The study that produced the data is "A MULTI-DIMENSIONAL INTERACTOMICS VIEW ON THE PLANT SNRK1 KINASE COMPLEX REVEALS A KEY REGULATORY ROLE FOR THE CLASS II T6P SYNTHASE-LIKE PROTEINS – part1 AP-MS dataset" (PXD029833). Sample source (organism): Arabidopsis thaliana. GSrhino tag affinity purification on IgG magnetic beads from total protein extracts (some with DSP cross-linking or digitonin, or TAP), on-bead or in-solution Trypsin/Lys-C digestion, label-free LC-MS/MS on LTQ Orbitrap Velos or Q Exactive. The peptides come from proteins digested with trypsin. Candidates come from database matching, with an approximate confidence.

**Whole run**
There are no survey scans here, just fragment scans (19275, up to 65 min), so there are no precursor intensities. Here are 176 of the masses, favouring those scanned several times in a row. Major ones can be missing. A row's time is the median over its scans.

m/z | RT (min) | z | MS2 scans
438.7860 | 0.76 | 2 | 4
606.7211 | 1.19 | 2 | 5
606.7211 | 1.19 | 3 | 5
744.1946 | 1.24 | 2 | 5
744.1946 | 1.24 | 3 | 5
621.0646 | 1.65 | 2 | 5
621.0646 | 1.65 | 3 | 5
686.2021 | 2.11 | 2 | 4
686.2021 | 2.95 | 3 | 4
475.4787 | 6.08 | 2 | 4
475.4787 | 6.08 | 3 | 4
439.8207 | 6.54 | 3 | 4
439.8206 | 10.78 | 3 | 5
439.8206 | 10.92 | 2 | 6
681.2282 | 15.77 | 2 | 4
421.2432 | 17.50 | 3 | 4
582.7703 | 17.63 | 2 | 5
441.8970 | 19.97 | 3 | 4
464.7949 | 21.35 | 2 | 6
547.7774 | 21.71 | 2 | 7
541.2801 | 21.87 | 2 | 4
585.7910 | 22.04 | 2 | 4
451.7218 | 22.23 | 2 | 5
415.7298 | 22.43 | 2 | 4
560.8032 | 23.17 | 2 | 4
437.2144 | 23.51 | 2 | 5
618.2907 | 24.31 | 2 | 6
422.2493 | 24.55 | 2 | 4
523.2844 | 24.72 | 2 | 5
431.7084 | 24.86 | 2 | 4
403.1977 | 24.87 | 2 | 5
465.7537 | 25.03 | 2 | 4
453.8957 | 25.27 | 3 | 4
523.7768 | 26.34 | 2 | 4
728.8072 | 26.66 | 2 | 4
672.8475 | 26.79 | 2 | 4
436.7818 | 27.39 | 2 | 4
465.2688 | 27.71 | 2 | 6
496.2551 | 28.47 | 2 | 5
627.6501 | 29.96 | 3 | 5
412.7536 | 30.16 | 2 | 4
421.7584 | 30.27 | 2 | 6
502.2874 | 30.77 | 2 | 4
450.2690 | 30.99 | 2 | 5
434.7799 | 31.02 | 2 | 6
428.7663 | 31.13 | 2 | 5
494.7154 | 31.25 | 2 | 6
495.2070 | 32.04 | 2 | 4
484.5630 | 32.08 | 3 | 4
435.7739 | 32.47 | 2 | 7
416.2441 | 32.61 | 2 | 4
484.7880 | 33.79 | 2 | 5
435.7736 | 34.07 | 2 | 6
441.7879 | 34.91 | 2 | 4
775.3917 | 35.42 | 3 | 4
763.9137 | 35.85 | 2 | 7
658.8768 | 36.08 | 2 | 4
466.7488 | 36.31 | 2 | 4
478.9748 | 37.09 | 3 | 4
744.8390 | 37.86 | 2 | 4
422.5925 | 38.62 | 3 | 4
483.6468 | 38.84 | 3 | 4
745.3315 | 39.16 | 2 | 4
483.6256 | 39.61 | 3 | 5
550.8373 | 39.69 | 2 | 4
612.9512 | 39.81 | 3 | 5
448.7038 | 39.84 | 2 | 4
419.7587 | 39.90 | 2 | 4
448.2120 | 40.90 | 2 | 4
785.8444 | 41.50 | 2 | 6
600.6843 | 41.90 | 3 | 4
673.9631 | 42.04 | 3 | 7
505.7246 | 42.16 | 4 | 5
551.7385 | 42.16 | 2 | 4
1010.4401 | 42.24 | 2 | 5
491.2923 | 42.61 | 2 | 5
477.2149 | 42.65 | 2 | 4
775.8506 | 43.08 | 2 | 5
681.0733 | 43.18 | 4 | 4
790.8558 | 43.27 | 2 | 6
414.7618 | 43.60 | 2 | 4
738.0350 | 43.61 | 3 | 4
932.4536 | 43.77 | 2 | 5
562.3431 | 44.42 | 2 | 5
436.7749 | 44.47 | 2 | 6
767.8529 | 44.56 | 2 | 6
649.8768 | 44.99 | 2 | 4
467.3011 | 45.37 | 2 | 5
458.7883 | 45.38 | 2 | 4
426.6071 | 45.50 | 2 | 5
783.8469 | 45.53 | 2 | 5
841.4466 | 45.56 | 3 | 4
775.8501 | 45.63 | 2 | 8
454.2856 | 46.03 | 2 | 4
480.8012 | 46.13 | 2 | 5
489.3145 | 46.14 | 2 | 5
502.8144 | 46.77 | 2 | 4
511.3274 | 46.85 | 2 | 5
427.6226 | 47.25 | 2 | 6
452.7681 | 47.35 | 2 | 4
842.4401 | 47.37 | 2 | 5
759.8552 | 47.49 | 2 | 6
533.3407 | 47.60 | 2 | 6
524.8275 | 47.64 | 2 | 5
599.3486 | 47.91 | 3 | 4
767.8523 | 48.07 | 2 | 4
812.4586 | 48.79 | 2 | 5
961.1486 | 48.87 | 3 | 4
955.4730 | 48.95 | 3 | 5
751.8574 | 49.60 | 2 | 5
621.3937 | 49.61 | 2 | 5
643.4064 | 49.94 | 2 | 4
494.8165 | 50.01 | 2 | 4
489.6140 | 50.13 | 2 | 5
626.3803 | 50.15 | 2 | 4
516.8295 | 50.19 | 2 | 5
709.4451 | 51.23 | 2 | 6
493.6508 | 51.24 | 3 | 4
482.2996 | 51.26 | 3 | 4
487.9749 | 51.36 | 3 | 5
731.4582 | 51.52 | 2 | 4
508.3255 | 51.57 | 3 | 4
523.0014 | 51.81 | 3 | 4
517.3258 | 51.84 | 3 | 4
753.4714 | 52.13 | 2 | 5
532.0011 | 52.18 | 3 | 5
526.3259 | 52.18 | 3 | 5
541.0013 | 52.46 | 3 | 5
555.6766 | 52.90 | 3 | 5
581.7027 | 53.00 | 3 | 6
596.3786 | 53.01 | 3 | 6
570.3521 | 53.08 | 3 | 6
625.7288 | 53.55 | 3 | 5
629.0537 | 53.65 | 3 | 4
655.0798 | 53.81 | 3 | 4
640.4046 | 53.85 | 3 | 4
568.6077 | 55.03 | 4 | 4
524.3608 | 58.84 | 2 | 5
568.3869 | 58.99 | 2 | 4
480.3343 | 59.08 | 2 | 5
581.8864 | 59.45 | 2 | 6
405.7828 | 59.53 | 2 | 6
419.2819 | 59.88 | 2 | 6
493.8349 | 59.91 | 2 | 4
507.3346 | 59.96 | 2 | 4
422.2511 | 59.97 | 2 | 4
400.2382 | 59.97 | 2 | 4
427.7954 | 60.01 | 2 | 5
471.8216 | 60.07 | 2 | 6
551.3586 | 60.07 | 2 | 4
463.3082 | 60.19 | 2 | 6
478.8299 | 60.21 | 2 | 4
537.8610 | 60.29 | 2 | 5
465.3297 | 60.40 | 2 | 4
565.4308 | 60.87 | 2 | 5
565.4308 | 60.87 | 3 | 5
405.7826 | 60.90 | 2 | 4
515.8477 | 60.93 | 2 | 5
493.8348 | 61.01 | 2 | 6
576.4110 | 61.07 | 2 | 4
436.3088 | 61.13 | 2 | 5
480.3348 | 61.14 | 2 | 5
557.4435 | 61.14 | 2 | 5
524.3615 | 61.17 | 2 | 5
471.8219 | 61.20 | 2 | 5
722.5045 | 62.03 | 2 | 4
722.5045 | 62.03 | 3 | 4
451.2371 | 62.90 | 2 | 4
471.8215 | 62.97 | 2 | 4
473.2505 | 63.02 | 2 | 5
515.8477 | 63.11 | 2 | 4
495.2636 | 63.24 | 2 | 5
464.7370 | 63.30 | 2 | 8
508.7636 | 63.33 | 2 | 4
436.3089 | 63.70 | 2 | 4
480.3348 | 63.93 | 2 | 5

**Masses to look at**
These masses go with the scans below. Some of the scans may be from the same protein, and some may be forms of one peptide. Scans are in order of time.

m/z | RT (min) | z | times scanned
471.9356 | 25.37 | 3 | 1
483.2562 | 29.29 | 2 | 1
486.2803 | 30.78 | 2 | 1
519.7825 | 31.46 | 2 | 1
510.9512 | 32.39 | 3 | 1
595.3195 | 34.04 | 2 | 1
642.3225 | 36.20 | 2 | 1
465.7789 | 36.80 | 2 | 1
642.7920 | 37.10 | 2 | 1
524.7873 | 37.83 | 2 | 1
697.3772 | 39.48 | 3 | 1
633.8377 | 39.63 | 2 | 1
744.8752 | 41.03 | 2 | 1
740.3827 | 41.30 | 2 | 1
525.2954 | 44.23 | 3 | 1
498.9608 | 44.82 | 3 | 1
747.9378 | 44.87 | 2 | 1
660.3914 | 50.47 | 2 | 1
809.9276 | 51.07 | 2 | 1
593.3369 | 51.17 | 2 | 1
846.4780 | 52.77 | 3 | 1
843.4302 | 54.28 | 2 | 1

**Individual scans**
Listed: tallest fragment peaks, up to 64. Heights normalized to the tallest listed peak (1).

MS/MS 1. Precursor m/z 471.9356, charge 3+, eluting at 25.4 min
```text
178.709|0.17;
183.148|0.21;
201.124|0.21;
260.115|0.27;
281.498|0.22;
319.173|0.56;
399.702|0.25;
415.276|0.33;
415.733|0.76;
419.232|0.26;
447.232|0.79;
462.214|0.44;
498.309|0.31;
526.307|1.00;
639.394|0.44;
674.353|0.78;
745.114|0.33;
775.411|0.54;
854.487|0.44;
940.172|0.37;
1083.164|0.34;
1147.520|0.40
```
Match: LRQQITNLQGSR (99%)
Fragment assignments: 526.307 [b4]; 447.232 [y4]; 674.353 [y6]; 319.173 [y3]; 775.411 [y7]; 854.487 [b7]; 639.394 [b5]; 419.232 [b7-NH3++]

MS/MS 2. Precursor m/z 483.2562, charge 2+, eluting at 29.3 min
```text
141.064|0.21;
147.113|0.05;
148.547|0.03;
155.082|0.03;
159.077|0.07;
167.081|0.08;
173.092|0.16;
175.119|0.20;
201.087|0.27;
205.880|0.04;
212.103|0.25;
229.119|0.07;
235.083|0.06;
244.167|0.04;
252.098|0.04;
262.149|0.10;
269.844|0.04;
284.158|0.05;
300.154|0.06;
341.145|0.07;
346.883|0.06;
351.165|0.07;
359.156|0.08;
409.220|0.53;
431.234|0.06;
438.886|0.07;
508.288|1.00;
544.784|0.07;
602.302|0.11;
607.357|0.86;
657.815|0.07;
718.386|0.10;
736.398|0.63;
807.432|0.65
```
Match: GTAEVVFSR (99%)
Fragment assignments: 508.288 [y4]; 607.357 [y5]; 807.432 [y7]; 736.398 [y6]; 409.220 [y3]; 201.087 [internal AE]; 212.103 [b3-H2O]; 141.064 [b2-H2O]; 175.119 [y1]; 173.092 [internal TA]; 718.386 [y6-H2O]; 262.149 [y2]; 359.156 [b4]; 159.077 [b2]; 341.145 [b4-H2O]; 229.119 [internal EV]; 300.154 [internal AEV]; 155.082 [internal TA-H2O]

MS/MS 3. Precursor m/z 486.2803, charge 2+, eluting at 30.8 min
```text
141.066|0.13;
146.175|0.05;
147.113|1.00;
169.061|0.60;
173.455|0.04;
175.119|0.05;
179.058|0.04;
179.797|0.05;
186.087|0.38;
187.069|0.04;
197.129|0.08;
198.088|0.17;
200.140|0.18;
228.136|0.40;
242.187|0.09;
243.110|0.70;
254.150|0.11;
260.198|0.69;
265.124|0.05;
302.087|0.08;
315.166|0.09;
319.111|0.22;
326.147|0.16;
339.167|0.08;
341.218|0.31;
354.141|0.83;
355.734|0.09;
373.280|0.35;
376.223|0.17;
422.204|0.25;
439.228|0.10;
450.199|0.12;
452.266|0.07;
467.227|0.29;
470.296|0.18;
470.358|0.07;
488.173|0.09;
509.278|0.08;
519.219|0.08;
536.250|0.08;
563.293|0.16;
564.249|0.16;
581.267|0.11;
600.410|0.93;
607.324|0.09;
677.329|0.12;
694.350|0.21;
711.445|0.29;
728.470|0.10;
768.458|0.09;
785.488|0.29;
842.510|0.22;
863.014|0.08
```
Match: EGGQLNIIK (99%)
Fragment assignments: 147.113 [y1]; 600.410 [y5]; 354.141 [b4-H2O]; 243.110 [internal GGQ]; 260.198 [y2]; 169.061 [b2-H2O]; 228.136 [internal LN]; 186.087 [internal GQ]; 373.280 [y3]; 341.218 [internal LNI]; 711.445 [y6-NH3]; 467.227 [b5-H2O]; 785.488 [y7]; 842.510 [y8]; 694.350 [b7-H2O]; 470.296 [y4-NH3]; 200.140 [internal LN-CO]; 581.267 [b6-H2O]; 728.470 [y6]; 242.187 [y2-H2O]; 768.458 [y7-NH3]; 187.069 [b2]

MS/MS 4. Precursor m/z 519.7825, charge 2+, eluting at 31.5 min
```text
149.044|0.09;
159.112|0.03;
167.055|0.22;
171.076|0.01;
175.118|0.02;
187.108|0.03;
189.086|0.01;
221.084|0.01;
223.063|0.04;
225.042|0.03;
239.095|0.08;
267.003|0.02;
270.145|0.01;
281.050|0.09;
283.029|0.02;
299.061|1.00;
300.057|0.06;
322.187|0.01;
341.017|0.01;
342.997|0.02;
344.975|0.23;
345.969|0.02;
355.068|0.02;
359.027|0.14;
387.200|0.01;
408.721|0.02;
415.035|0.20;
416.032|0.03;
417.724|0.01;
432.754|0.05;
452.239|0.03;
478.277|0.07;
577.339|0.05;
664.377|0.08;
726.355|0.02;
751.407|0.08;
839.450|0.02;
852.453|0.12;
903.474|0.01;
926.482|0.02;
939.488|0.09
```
Match: VSTSSVGVFR (99%)
Fragment assignments: 852.453 [y8]; 939.488 [y9]; 751.407 [y7]; 664.377 [y6]; 478.277 [y4]; 577.339 [y5]; 159.112 [a2]; 187.108 [b2]; 175.118 [y1]; 270.145 [b3-H2O]; 322.187 [y2]; 417.724 [y8-H2O++]

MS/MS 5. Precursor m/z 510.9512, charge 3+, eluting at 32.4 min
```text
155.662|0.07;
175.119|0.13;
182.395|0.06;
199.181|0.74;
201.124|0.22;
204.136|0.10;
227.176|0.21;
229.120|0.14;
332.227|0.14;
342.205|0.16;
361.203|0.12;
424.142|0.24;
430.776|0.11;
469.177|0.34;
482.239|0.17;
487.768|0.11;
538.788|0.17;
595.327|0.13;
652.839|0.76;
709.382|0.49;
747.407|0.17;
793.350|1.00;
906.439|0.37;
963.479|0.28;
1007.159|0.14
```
Match: ILDIISEKDGDKGK (99%)
Fragment assignments: 652.839 [y12++]; 199.181 [a2]; 709.382 [y13++]; 963.479 [y9]; 201.124 [internal IS]; 227.176 [b2]; 538.788 [y10++]; 747.407 [y7]; 482.239 [y9++]; 342.205 [b3]; 332.227 [y3]; 229.120 [internal LD]; 595.327 [y11++]; 204.136 [y2]

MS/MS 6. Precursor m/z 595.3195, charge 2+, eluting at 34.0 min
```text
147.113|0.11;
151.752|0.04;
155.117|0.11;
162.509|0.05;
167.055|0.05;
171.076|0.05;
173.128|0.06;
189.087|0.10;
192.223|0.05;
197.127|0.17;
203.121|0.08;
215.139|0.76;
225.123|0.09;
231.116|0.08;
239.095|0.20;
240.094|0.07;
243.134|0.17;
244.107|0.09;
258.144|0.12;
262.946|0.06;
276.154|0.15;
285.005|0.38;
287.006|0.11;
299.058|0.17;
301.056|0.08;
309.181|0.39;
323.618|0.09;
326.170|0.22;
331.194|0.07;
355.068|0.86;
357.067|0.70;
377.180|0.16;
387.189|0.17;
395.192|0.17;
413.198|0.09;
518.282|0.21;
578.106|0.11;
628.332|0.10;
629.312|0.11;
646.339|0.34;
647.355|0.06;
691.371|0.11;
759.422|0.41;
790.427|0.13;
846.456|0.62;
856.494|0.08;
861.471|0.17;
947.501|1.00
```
Match: EITSLQLEEK (99%)
Fragment assignments: 947.501 [y8]; 215.139 [a2]; 846.456 [y7]; 759.422 [y6]; 646.339 [y5]; 326.170 [b3-H2O]; 518.282 [y4]; 243.134 [b2]; 387.189 [y3-H2O]; 276.154 [y2]; 258.144 [y2-H2O]; 147.113 [y1]; 629.312 [y5-NH3]; 628.332 [y5-H2O]; 189.087 [internal TS]; 413.198 [b4-H2O]; 225.123 [b2-H2O]; 171.076 [internal TS-H2O]

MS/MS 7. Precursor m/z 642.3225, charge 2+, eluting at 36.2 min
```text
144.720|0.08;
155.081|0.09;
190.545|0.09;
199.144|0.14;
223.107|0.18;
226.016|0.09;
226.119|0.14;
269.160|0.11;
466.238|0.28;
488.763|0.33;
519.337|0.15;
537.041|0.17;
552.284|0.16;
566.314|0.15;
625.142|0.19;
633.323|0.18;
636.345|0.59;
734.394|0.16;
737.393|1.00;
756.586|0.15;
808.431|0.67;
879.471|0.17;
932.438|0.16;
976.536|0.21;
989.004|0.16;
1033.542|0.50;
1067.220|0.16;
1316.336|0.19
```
Match: YSGPAATAVFSGR (99%)
Fragment assignments: 737.393 [y7]; 808.431 [y8]; 636.345 [y6]; 1033.542 [y11]; 488.763 [y10++]; 466.238 [y4]; 633.323 [parent-H2O++]; 223.107 [a2]; 879.471 [y9]; 226.119 [internal GPA]; 155.081 [internal GP]

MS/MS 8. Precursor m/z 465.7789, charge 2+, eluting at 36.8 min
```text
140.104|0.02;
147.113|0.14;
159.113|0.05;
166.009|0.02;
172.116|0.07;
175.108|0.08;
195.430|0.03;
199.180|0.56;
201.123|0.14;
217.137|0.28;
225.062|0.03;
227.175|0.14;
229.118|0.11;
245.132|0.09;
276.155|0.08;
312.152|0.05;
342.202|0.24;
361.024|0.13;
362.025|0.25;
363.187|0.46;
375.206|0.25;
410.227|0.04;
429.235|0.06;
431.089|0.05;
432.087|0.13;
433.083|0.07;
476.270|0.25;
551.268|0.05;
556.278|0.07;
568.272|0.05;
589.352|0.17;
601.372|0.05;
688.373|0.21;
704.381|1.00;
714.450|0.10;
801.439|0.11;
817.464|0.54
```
Compared with scan 5, the neutral mass is about 600.29 Da lighter. The peaks in common include scan 5's b2 and b3. Moved by the same mass: scan 5's y9 to 363.187 (y3 here).
Match: ILDIISEK (99%)
Fragment assignments: 704.381 [y6]; 199.180 [a2]; 817.464 [y7]; 363.187 [y3]; 476.270 [y4]; 342.202 [b3]; 589.352 [y5]; 201.123 [internal IS]; 227.175 [b2]; 147.113 [y1]; 229.118 [internal LD]; 276.155 [y2]; 429.235 [internal DIIS]

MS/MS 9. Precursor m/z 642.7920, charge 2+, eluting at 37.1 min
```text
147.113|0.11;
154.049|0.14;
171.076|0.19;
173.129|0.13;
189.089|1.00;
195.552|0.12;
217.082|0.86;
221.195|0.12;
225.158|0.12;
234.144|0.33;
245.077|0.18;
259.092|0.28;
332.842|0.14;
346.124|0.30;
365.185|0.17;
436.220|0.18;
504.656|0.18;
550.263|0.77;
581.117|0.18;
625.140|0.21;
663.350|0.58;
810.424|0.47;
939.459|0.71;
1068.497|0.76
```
Match: SEEEFINAMSK (99%)
Fragment assignments: 189.089 [a2]; 217.082 [b2]; 550.263 [y5]; 1068.497 [y9]; 939.459 [y8]; 663.350 [y6]; 810.424 [y7]; 234.144 [y2]; 346.124 [b3]; 259.092 [internal EE]; 436.220 [y4]; 365.185 [y3]; 147.113 [y1]

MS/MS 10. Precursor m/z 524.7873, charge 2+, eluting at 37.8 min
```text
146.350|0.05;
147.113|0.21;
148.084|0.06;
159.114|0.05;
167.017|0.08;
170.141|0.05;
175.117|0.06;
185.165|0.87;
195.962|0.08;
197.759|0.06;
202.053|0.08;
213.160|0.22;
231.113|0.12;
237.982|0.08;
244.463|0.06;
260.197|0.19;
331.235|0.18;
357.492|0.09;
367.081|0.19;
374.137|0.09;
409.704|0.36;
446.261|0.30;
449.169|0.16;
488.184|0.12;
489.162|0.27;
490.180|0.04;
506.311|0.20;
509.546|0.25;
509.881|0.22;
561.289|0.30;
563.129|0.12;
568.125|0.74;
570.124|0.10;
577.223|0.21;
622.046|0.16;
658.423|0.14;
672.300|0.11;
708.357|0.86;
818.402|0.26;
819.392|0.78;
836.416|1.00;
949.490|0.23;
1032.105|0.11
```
Match: VLQFDDAIK (99%)
Fragment assignments: 836.416 [y7]; 185.165 [a2]; 708.357 [y6]; 819.392 [y7-NH3]; 409.704 [y7-H2O++]; 561.289 [y5]; 446.261 [y4]; 818.402 [y7-H2O]; 213.160 [b2]; 147.113 [y1]; 260.197 [y2]; 331.235 [y3]; 449.169 [internal FDDA]

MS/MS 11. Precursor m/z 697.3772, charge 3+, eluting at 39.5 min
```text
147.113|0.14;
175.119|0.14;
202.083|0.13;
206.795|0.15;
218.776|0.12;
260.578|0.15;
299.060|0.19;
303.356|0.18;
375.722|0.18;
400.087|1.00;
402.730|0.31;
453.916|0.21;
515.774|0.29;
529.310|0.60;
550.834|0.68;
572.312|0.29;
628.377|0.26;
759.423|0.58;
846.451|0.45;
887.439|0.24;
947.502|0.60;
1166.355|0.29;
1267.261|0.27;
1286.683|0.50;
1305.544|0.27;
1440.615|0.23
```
Match: RPLAQHTPELTSMVPASVR (90%)
Fragment assignments: 947.502 [y9]; 529.310 [y5]; 759.423 [y7]; 1286.683 [y12]; 846.451 [y8]; 402.730 [b7++]; 515.774 [b9++]; 572.312 [b10++]; 628.377 [y6]; 175.119 [y1]

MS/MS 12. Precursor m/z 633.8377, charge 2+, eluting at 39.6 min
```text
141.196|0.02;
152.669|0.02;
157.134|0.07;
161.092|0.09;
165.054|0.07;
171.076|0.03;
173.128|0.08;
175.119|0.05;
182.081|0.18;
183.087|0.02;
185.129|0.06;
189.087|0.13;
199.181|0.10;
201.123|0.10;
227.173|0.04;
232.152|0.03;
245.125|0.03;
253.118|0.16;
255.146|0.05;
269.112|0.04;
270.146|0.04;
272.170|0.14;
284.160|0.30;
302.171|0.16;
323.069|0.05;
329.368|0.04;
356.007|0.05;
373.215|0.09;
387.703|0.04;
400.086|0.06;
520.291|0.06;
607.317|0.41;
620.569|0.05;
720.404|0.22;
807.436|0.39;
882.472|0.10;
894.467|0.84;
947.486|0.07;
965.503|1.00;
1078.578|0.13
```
Match: TSIASSLSFTPR (99%)
Fragment assignments: 965.503 [y9]; 894.467 [b9]; 607.317 [y5]; 807.436 [y7]; 284.160 [b3-H2O]; 720.404 [y6]; 302.171 [b3]; 272.170 [y2]; 1078.578 [y10]; 189.087 [b2]; 201.123 [internal SI]; 161.092 [a2]; 373.215 [b4]; 173.128 [internal SI-CO]; 157.134 [internal IA-CO]; 947.486 [y9-H2O]; 520.291 [y4]; 185.129 [internal IA]; 255.146 [y2-NH3]; 175.119 [y1]; 171.076 [b2-H2O]

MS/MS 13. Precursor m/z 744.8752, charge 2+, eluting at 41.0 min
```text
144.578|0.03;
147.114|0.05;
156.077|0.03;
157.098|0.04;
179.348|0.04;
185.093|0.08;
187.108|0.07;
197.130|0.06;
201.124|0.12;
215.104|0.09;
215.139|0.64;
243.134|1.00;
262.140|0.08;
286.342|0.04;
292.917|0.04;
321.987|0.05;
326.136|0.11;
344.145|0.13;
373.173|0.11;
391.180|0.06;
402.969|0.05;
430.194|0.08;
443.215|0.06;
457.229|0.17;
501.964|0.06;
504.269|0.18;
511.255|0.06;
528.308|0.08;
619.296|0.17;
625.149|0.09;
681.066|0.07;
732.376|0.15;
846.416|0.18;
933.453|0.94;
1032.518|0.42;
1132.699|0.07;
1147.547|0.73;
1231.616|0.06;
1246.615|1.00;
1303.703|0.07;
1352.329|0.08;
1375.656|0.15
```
Match: IEVDVSNLDIEDK (99%)
Fragment assignments: 243.134 [b2]; 1246.615 [y11]; 933.453 [y8]; 1147.547 [y10]; 215.139 [a2]; 1032.518 [y9]; 846.416 [y7]; 504.269 [y4]; 619.296 [y5]; 457.229 [b4]; 1375.656 [y12]; 732.376 [y6]; 344.145 [internal EVD]; 326.136 [internal EVD-H2O]; 373.173 [y3-H2O]; 215.104 [internal VD]; 430.194 [internal SNLD]; 262.140 [y2]; 187.108 [internal VS]; 443.215 [internal EVDV]; 391.180 [y3]; 147.114 [y1]

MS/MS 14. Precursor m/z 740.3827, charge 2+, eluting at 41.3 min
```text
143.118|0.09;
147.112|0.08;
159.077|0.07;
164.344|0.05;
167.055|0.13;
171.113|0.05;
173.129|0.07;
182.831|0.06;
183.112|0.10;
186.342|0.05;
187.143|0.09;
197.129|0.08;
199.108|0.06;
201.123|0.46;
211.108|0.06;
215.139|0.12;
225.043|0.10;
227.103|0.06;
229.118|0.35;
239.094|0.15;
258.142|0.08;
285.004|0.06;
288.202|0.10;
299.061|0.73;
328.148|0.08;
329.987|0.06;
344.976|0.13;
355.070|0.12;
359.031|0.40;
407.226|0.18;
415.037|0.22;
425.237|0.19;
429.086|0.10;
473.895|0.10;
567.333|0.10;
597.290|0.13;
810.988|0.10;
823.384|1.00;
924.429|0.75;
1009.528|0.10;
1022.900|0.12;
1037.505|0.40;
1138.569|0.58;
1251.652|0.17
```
Match: EVITLTPETFSDK (99%)
Fragment assignments: 823.384 [y7]; 924.429 [y8]; 1138.569 [y10]; 201.123 [a2]; 1037.505 [y9]; 229.118 [b2]; 425.237 [b4-H2O]; 1251.652 [y11]; 597.290 [y5]; 215.139 [internal IT]; 187.143 [internal IT-CO]; 147.112 [y1]; 197.129 [internal IT-H2O]; 328.148 [internal TPE]; 211.108 [b2-H2O]; 227.103 [internal PE]; 199.108 [internal TP]; 171.113 [internal TP-CO]

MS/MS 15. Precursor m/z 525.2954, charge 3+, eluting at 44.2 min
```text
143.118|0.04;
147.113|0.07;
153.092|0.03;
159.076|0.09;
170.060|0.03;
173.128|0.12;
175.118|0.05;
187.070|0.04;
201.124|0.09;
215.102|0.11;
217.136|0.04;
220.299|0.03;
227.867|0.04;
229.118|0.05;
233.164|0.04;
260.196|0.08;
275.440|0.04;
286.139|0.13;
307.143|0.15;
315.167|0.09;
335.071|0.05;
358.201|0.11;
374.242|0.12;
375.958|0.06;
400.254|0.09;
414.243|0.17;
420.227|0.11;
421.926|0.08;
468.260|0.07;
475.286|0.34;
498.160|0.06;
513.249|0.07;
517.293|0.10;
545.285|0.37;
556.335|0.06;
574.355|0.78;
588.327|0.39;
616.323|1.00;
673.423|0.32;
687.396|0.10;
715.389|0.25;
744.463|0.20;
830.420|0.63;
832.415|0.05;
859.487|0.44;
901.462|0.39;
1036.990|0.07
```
Match: RGISMAVDAVVTNLK (99%)
Fragment assignments: 616.323 [b6]; 574.355 [y5]; 830.420 [b8]; 859.487 [y8]; 588.327 [a6]; 901.462 [b9]; 545.285 [b5]; 475.286 [y4]; 673.423 [y6]; 715.389 [b7]; 744.463 [y7]; 414.243 [b4]; 286.139 [internal AVD]; 173.128 [internal IS-CO]; 374.242 [y3]; 358.201 [b7++]; 215.102 [internal VD]; 517.293 [a5]; 687.396 [a7]; 201.124 [internal IS]; 159.076 [internal DA-CO]; 315.167 [internal VTN]; 260.196 [y2]; 147.113 [y1]; 187.070 [internal DA]

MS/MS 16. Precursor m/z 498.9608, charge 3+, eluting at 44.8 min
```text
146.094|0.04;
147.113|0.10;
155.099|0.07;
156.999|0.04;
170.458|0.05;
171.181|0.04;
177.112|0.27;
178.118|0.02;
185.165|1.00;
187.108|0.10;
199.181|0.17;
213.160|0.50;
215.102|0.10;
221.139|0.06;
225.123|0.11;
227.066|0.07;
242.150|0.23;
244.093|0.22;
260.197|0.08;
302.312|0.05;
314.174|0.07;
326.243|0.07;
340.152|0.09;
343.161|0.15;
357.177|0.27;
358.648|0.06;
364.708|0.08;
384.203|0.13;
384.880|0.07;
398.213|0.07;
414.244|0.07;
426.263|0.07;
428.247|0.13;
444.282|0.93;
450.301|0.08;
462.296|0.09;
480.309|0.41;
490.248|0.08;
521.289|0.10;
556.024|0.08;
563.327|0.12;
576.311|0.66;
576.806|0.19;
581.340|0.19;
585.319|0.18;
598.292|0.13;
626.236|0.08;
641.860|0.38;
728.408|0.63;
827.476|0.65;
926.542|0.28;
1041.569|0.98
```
Match: VLLQDVVFHPSLK (99%)
Fragment assignments: 185.165 [a2]; 1041.569 [y9]; 444.282 [y4]; 576.311 [y10-H2O++]; 827.476 [y7]; 728.408 [y6]; 213.160 [b2]; 641.860 [y11++]; 926.542 [y8]; 357.177 [internal LQD]; 242.150 [internal LQ]; 244.093 [internal QD]; 581.340 [y5]; 576.806 [y10-NH3++]; 585.319 [y10++]; 343.161 [internal QDV]; 384.203 [internal VFH]; 563.327 [y5-H2O]; 521.289 [y9++]; 215.102 [internal DV]; 187.108 [internal DV-CO]; 147.113 [y1]; 260.197 [y2]; 364.708 [y6++]; 414.244 [y7++]; 326.243 [b3]

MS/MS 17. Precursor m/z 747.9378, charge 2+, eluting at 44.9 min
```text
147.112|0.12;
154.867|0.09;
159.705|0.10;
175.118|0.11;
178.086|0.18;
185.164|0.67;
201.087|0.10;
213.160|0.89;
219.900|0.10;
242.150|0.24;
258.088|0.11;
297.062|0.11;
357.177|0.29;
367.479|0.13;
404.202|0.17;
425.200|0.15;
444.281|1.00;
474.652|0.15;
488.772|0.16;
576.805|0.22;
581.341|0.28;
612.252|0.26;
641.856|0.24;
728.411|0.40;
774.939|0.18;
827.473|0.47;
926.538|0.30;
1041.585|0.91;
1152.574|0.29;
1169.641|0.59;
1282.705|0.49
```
Same neutral mass as scan 16, in a different charge state and at about the same time. Recurring here: scan 16's y1, y4, y5, y6, y7, y8, y9 and y11++.
Match: VLLQDVVFHPSLK (99%)
Fragment assignments: 444.281 [y4]; 1041.585 [y9]; 213.160 [b2]; 185.164 [a2]; 1169.641 [y10]; 1282.705 [y11]; 827.473 [y7]; 728.411 [y6]; 926.538 [y8]; 357.177 [internal LQD]; 581.341 [y5]; 242.150 [internal LQ]; 641.856 [y11++]; 576.805 [y10-NH3++]; 147.112 [y1]

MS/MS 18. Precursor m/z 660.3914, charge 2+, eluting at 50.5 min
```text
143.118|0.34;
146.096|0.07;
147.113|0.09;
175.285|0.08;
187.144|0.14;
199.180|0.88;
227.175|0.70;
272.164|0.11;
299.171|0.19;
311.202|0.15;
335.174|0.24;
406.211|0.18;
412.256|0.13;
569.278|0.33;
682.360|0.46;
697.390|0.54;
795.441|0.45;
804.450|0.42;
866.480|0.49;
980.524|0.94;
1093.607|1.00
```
Match: LLLNALLYAGMK (99%)
Fragment assignments: 1093.607 [y10]; 980.524 [y9]; 199.180 [a2]; 227.175 [b2]; 866.480 [y8]; 682.360 [y6]; 795.441 [y7]; 569.278 [y5]; 335.174 [y3]; 299.171 [internal LNA]; 406.211 [y4]; 412.256 [internal LLNA]; 147.113 [y1]

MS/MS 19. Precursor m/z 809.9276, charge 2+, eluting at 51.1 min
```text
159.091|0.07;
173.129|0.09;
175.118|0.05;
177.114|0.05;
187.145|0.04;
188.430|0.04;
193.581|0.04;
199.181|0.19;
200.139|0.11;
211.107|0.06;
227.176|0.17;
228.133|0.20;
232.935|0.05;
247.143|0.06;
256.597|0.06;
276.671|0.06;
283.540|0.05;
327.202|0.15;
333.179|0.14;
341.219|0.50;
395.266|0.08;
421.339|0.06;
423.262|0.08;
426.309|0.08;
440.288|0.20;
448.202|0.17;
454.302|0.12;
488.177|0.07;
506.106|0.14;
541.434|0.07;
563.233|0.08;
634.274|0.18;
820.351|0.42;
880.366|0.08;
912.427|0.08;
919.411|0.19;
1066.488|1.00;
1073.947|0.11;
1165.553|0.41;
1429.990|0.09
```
Match: ILNLVFVWADDGEK (99%)
Fragment assignments: 1066.488 [y9]; 341.219 [b3]; 820.351 [y7]; 1165.553 [y10]; 440.288 [internal LNLV]; 228.133 [internal LN]; 919.411 [y8]; 199.181 [a2]; 634.274 [y6]; 448.202 [y4]; 227.176 [b2]; 327.202 [internal NLV]; 333.179 [y3]; 454.302 [b4]; 200.139 [internal LN-CO]; 563.233 [y5]; 426.309 [a4]; 488.177 [internal WADD]; 159.091 [Imm-W]; 247.143 [internal VF]

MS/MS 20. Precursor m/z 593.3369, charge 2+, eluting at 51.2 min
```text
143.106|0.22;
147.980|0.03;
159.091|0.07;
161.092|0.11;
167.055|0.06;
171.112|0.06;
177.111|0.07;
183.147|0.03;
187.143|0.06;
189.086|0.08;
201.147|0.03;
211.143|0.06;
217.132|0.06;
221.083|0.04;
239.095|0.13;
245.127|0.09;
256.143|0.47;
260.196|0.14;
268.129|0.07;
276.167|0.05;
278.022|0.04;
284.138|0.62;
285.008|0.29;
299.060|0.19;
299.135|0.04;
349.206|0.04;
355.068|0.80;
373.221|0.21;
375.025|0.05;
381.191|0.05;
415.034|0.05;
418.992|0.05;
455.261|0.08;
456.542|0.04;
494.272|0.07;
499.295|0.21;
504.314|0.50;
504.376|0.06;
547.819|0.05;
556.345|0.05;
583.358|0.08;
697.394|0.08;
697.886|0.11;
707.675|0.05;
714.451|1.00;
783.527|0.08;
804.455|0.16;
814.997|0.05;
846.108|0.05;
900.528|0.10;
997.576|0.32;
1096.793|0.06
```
Match: STPWPLPFKL (99%)
Fragment assignments: 714.451 [y6]; 504.314 [y4]; 997.576 [y8]; 373.221 [internal PFK]; 499.295 [y8++]; 260.196 [y2]; 161.092 [a2]; 900.528 [y7]; 583.358 [internal PLPFK]; 455.261 [internal PLPF]; 189.086 [b2]; 494.272 [internal PWPL]; 268.129 [b3-H2O]; 159.091 [Imm-W]; 381.191 [internal PWP]

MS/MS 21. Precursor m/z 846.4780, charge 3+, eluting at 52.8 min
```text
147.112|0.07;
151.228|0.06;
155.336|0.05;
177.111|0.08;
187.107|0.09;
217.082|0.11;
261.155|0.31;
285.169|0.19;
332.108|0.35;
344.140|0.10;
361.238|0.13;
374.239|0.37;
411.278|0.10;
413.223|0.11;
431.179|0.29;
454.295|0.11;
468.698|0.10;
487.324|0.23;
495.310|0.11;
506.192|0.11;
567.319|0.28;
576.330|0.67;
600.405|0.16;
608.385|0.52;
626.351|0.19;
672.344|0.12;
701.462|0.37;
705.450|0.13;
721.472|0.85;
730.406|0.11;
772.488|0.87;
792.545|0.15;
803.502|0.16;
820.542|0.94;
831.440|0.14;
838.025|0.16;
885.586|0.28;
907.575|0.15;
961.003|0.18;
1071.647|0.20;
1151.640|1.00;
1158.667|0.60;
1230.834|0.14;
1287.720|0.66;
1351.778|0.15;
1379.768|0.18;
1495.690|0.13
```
Match: QRPLLIVSEDVESDALATLILNK (99%)
Fragment assignments: 1151.640 [b10]; 820.542 [b7]; 772.488 [y7]; 721.472 [b6]; 576.330 [b10++]; 1287.720 [y12]; 1158.667 [y11]; 608.385 [b5]; 374.239 [y3]; 701.462 [y6]; 332.108 [internal SED]; 261.155 [y2]; 431.179 [internal VSED]; 885.586 [y8]; 567.319 [b10-H2O++]; 487.324 [y4]; 1071.647 [y10]; 285.169 [b2]; 961.003 [b18-NH3++]; 1379.768 [b12]; 600.405 [y5]; 803.502 [b7-NH3]; 792.545 [a7]; 907.575 [b8]; 361.238 [b6++]; 217.082 [internal SE]; 495.310 [b4]; 454.295 [b8++]; 187.107 [internal VS]; 147.112 [y1]

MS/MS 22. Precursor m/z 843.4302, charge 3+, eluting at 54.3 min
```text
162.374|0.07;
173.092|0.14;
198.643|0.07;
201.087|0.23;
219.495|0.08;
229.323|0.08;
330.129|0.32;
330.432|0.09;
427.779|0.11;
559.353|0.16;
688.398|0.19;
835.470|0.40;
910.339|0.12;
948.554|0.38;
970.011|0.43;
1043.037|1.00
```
Match: AEEIFGGDNRDLYVIFEGLITR selected as M+1 (80%); or AEEIFGGDN[Deamidated]RDLYVIFEGLITR (5%)
The 1 Da shift has two readings: isotope or deamidation.
Fragment assignments, taking the likeliest candidate: 1043.037 [y18++]; 835.470 [y7]; 948.554 [y8]; 330.129 [b3]; 201.087 [b2]; 688.398 [y6]; 559.353 [y5]; 173.092 [a2]

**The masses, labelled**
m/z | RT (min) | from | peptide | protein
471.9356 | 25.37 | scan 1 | LRQQITNLQGSR | VPS2.2
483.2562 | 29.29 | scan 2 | GTAEVVFSR | ALY2
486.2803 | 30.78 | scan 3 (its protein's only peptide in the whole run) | EGGQLNIIK | F4F15.150 (rests on one peptide)
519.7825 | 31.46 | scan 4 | VSTSSVGVFR | MCO15.16
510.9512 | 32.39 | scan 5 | ILDIISEKDGDKGK | Uncharacterized protein AT4g08720 (Q9LDY3)
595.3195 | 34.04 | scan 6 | EITSLQLEEK | VPS2.2
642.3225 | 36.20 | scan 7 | YSGPAATAVFSGR | MCO15.16
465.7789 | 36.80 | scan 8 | ILDIISEK | Uncharacterized protein AT4g08720 (Q9LDY3)
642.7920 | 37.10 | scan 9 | SEEEFINAMSK | At2g35010
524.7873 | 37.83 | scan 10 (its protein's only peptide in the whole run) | VLQFDDAIK | IBR5 (rests on one peptide)
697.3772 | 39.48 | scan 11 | RPLAQHTPELTSMVPASVR | ELF5
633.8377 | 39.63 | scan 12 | TSIASSLSFTPR | ELF5
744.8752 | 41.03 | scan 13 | IEVDVSNLDIEDK | MUD21.12
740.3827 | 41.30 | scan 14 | EVITLTPETFSDK | PDIL5-1
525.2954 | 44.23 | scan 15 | RGISMAVDAVVTNLK | CPN60
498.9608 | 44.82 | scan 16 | VLLQDVVFHPSLK | MUD21.12
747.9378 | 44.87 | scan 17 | VLLQDVVFHPSLK | MUD21.12
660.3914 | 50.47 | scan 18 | LLLNALLYAGMK | Uncharacterized protein AT4g11790 (Q9T0E6)
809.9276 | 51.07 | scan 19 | ILNLVFVWADDGEK | MUD21.12
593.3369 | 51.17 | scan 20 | STPWPLPFKL | At2g21290
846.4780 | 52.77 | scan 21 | QRPLLIVSEDVESDALATLILNK | CPN60
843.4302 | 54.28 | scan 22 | AEEIFGGDNRDLYVIFEGLITR selected as M+1 (uncertain) | At4g15545

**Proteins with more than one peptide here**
- Scans 1 and 6: 2 peptides of Vacuolar protein sorting-associated protein 2 homolog 2 (VPS2.2, Q0WTY4). These scans cover residues 31-40 and 68-79 of its 222 residues.
- Scans 4 and 7: 2 peptides of At5g55210 (MCO15.16, Q9FLP2). These scans cover residues 15-27 and 38-47 of its 168 residues.
- Scans 5 and 8: 2 peptides of Uncharacterized protein AT4g08720 (At4g08720, Q9LDY3). These scans cover residues 763-776 of its 848 residues.
- Scans 11 and 12: 2 peptides of Protein EARLY FLOWERING 5 (ELF5, Q9LV14). These scans cover residues 433-451 and 466-477 of its 520 residues.
- Scans 13, 16, 17 and 19: 3 peptides of Ribosomal protein L25/Gln-tRNA synthetase, anti-codon-binding domain-containing protein (MUD21.12, Q9FKZ4). These scans cover residues 140-153 and 197-222 of its 249 residues.
- Scans 15 and 21: 2 peptides of Chaperonin CPN60, mitochondrial (CPN60, P29197). These scans cover residues 148-162 and 274-296 of its 577 residues.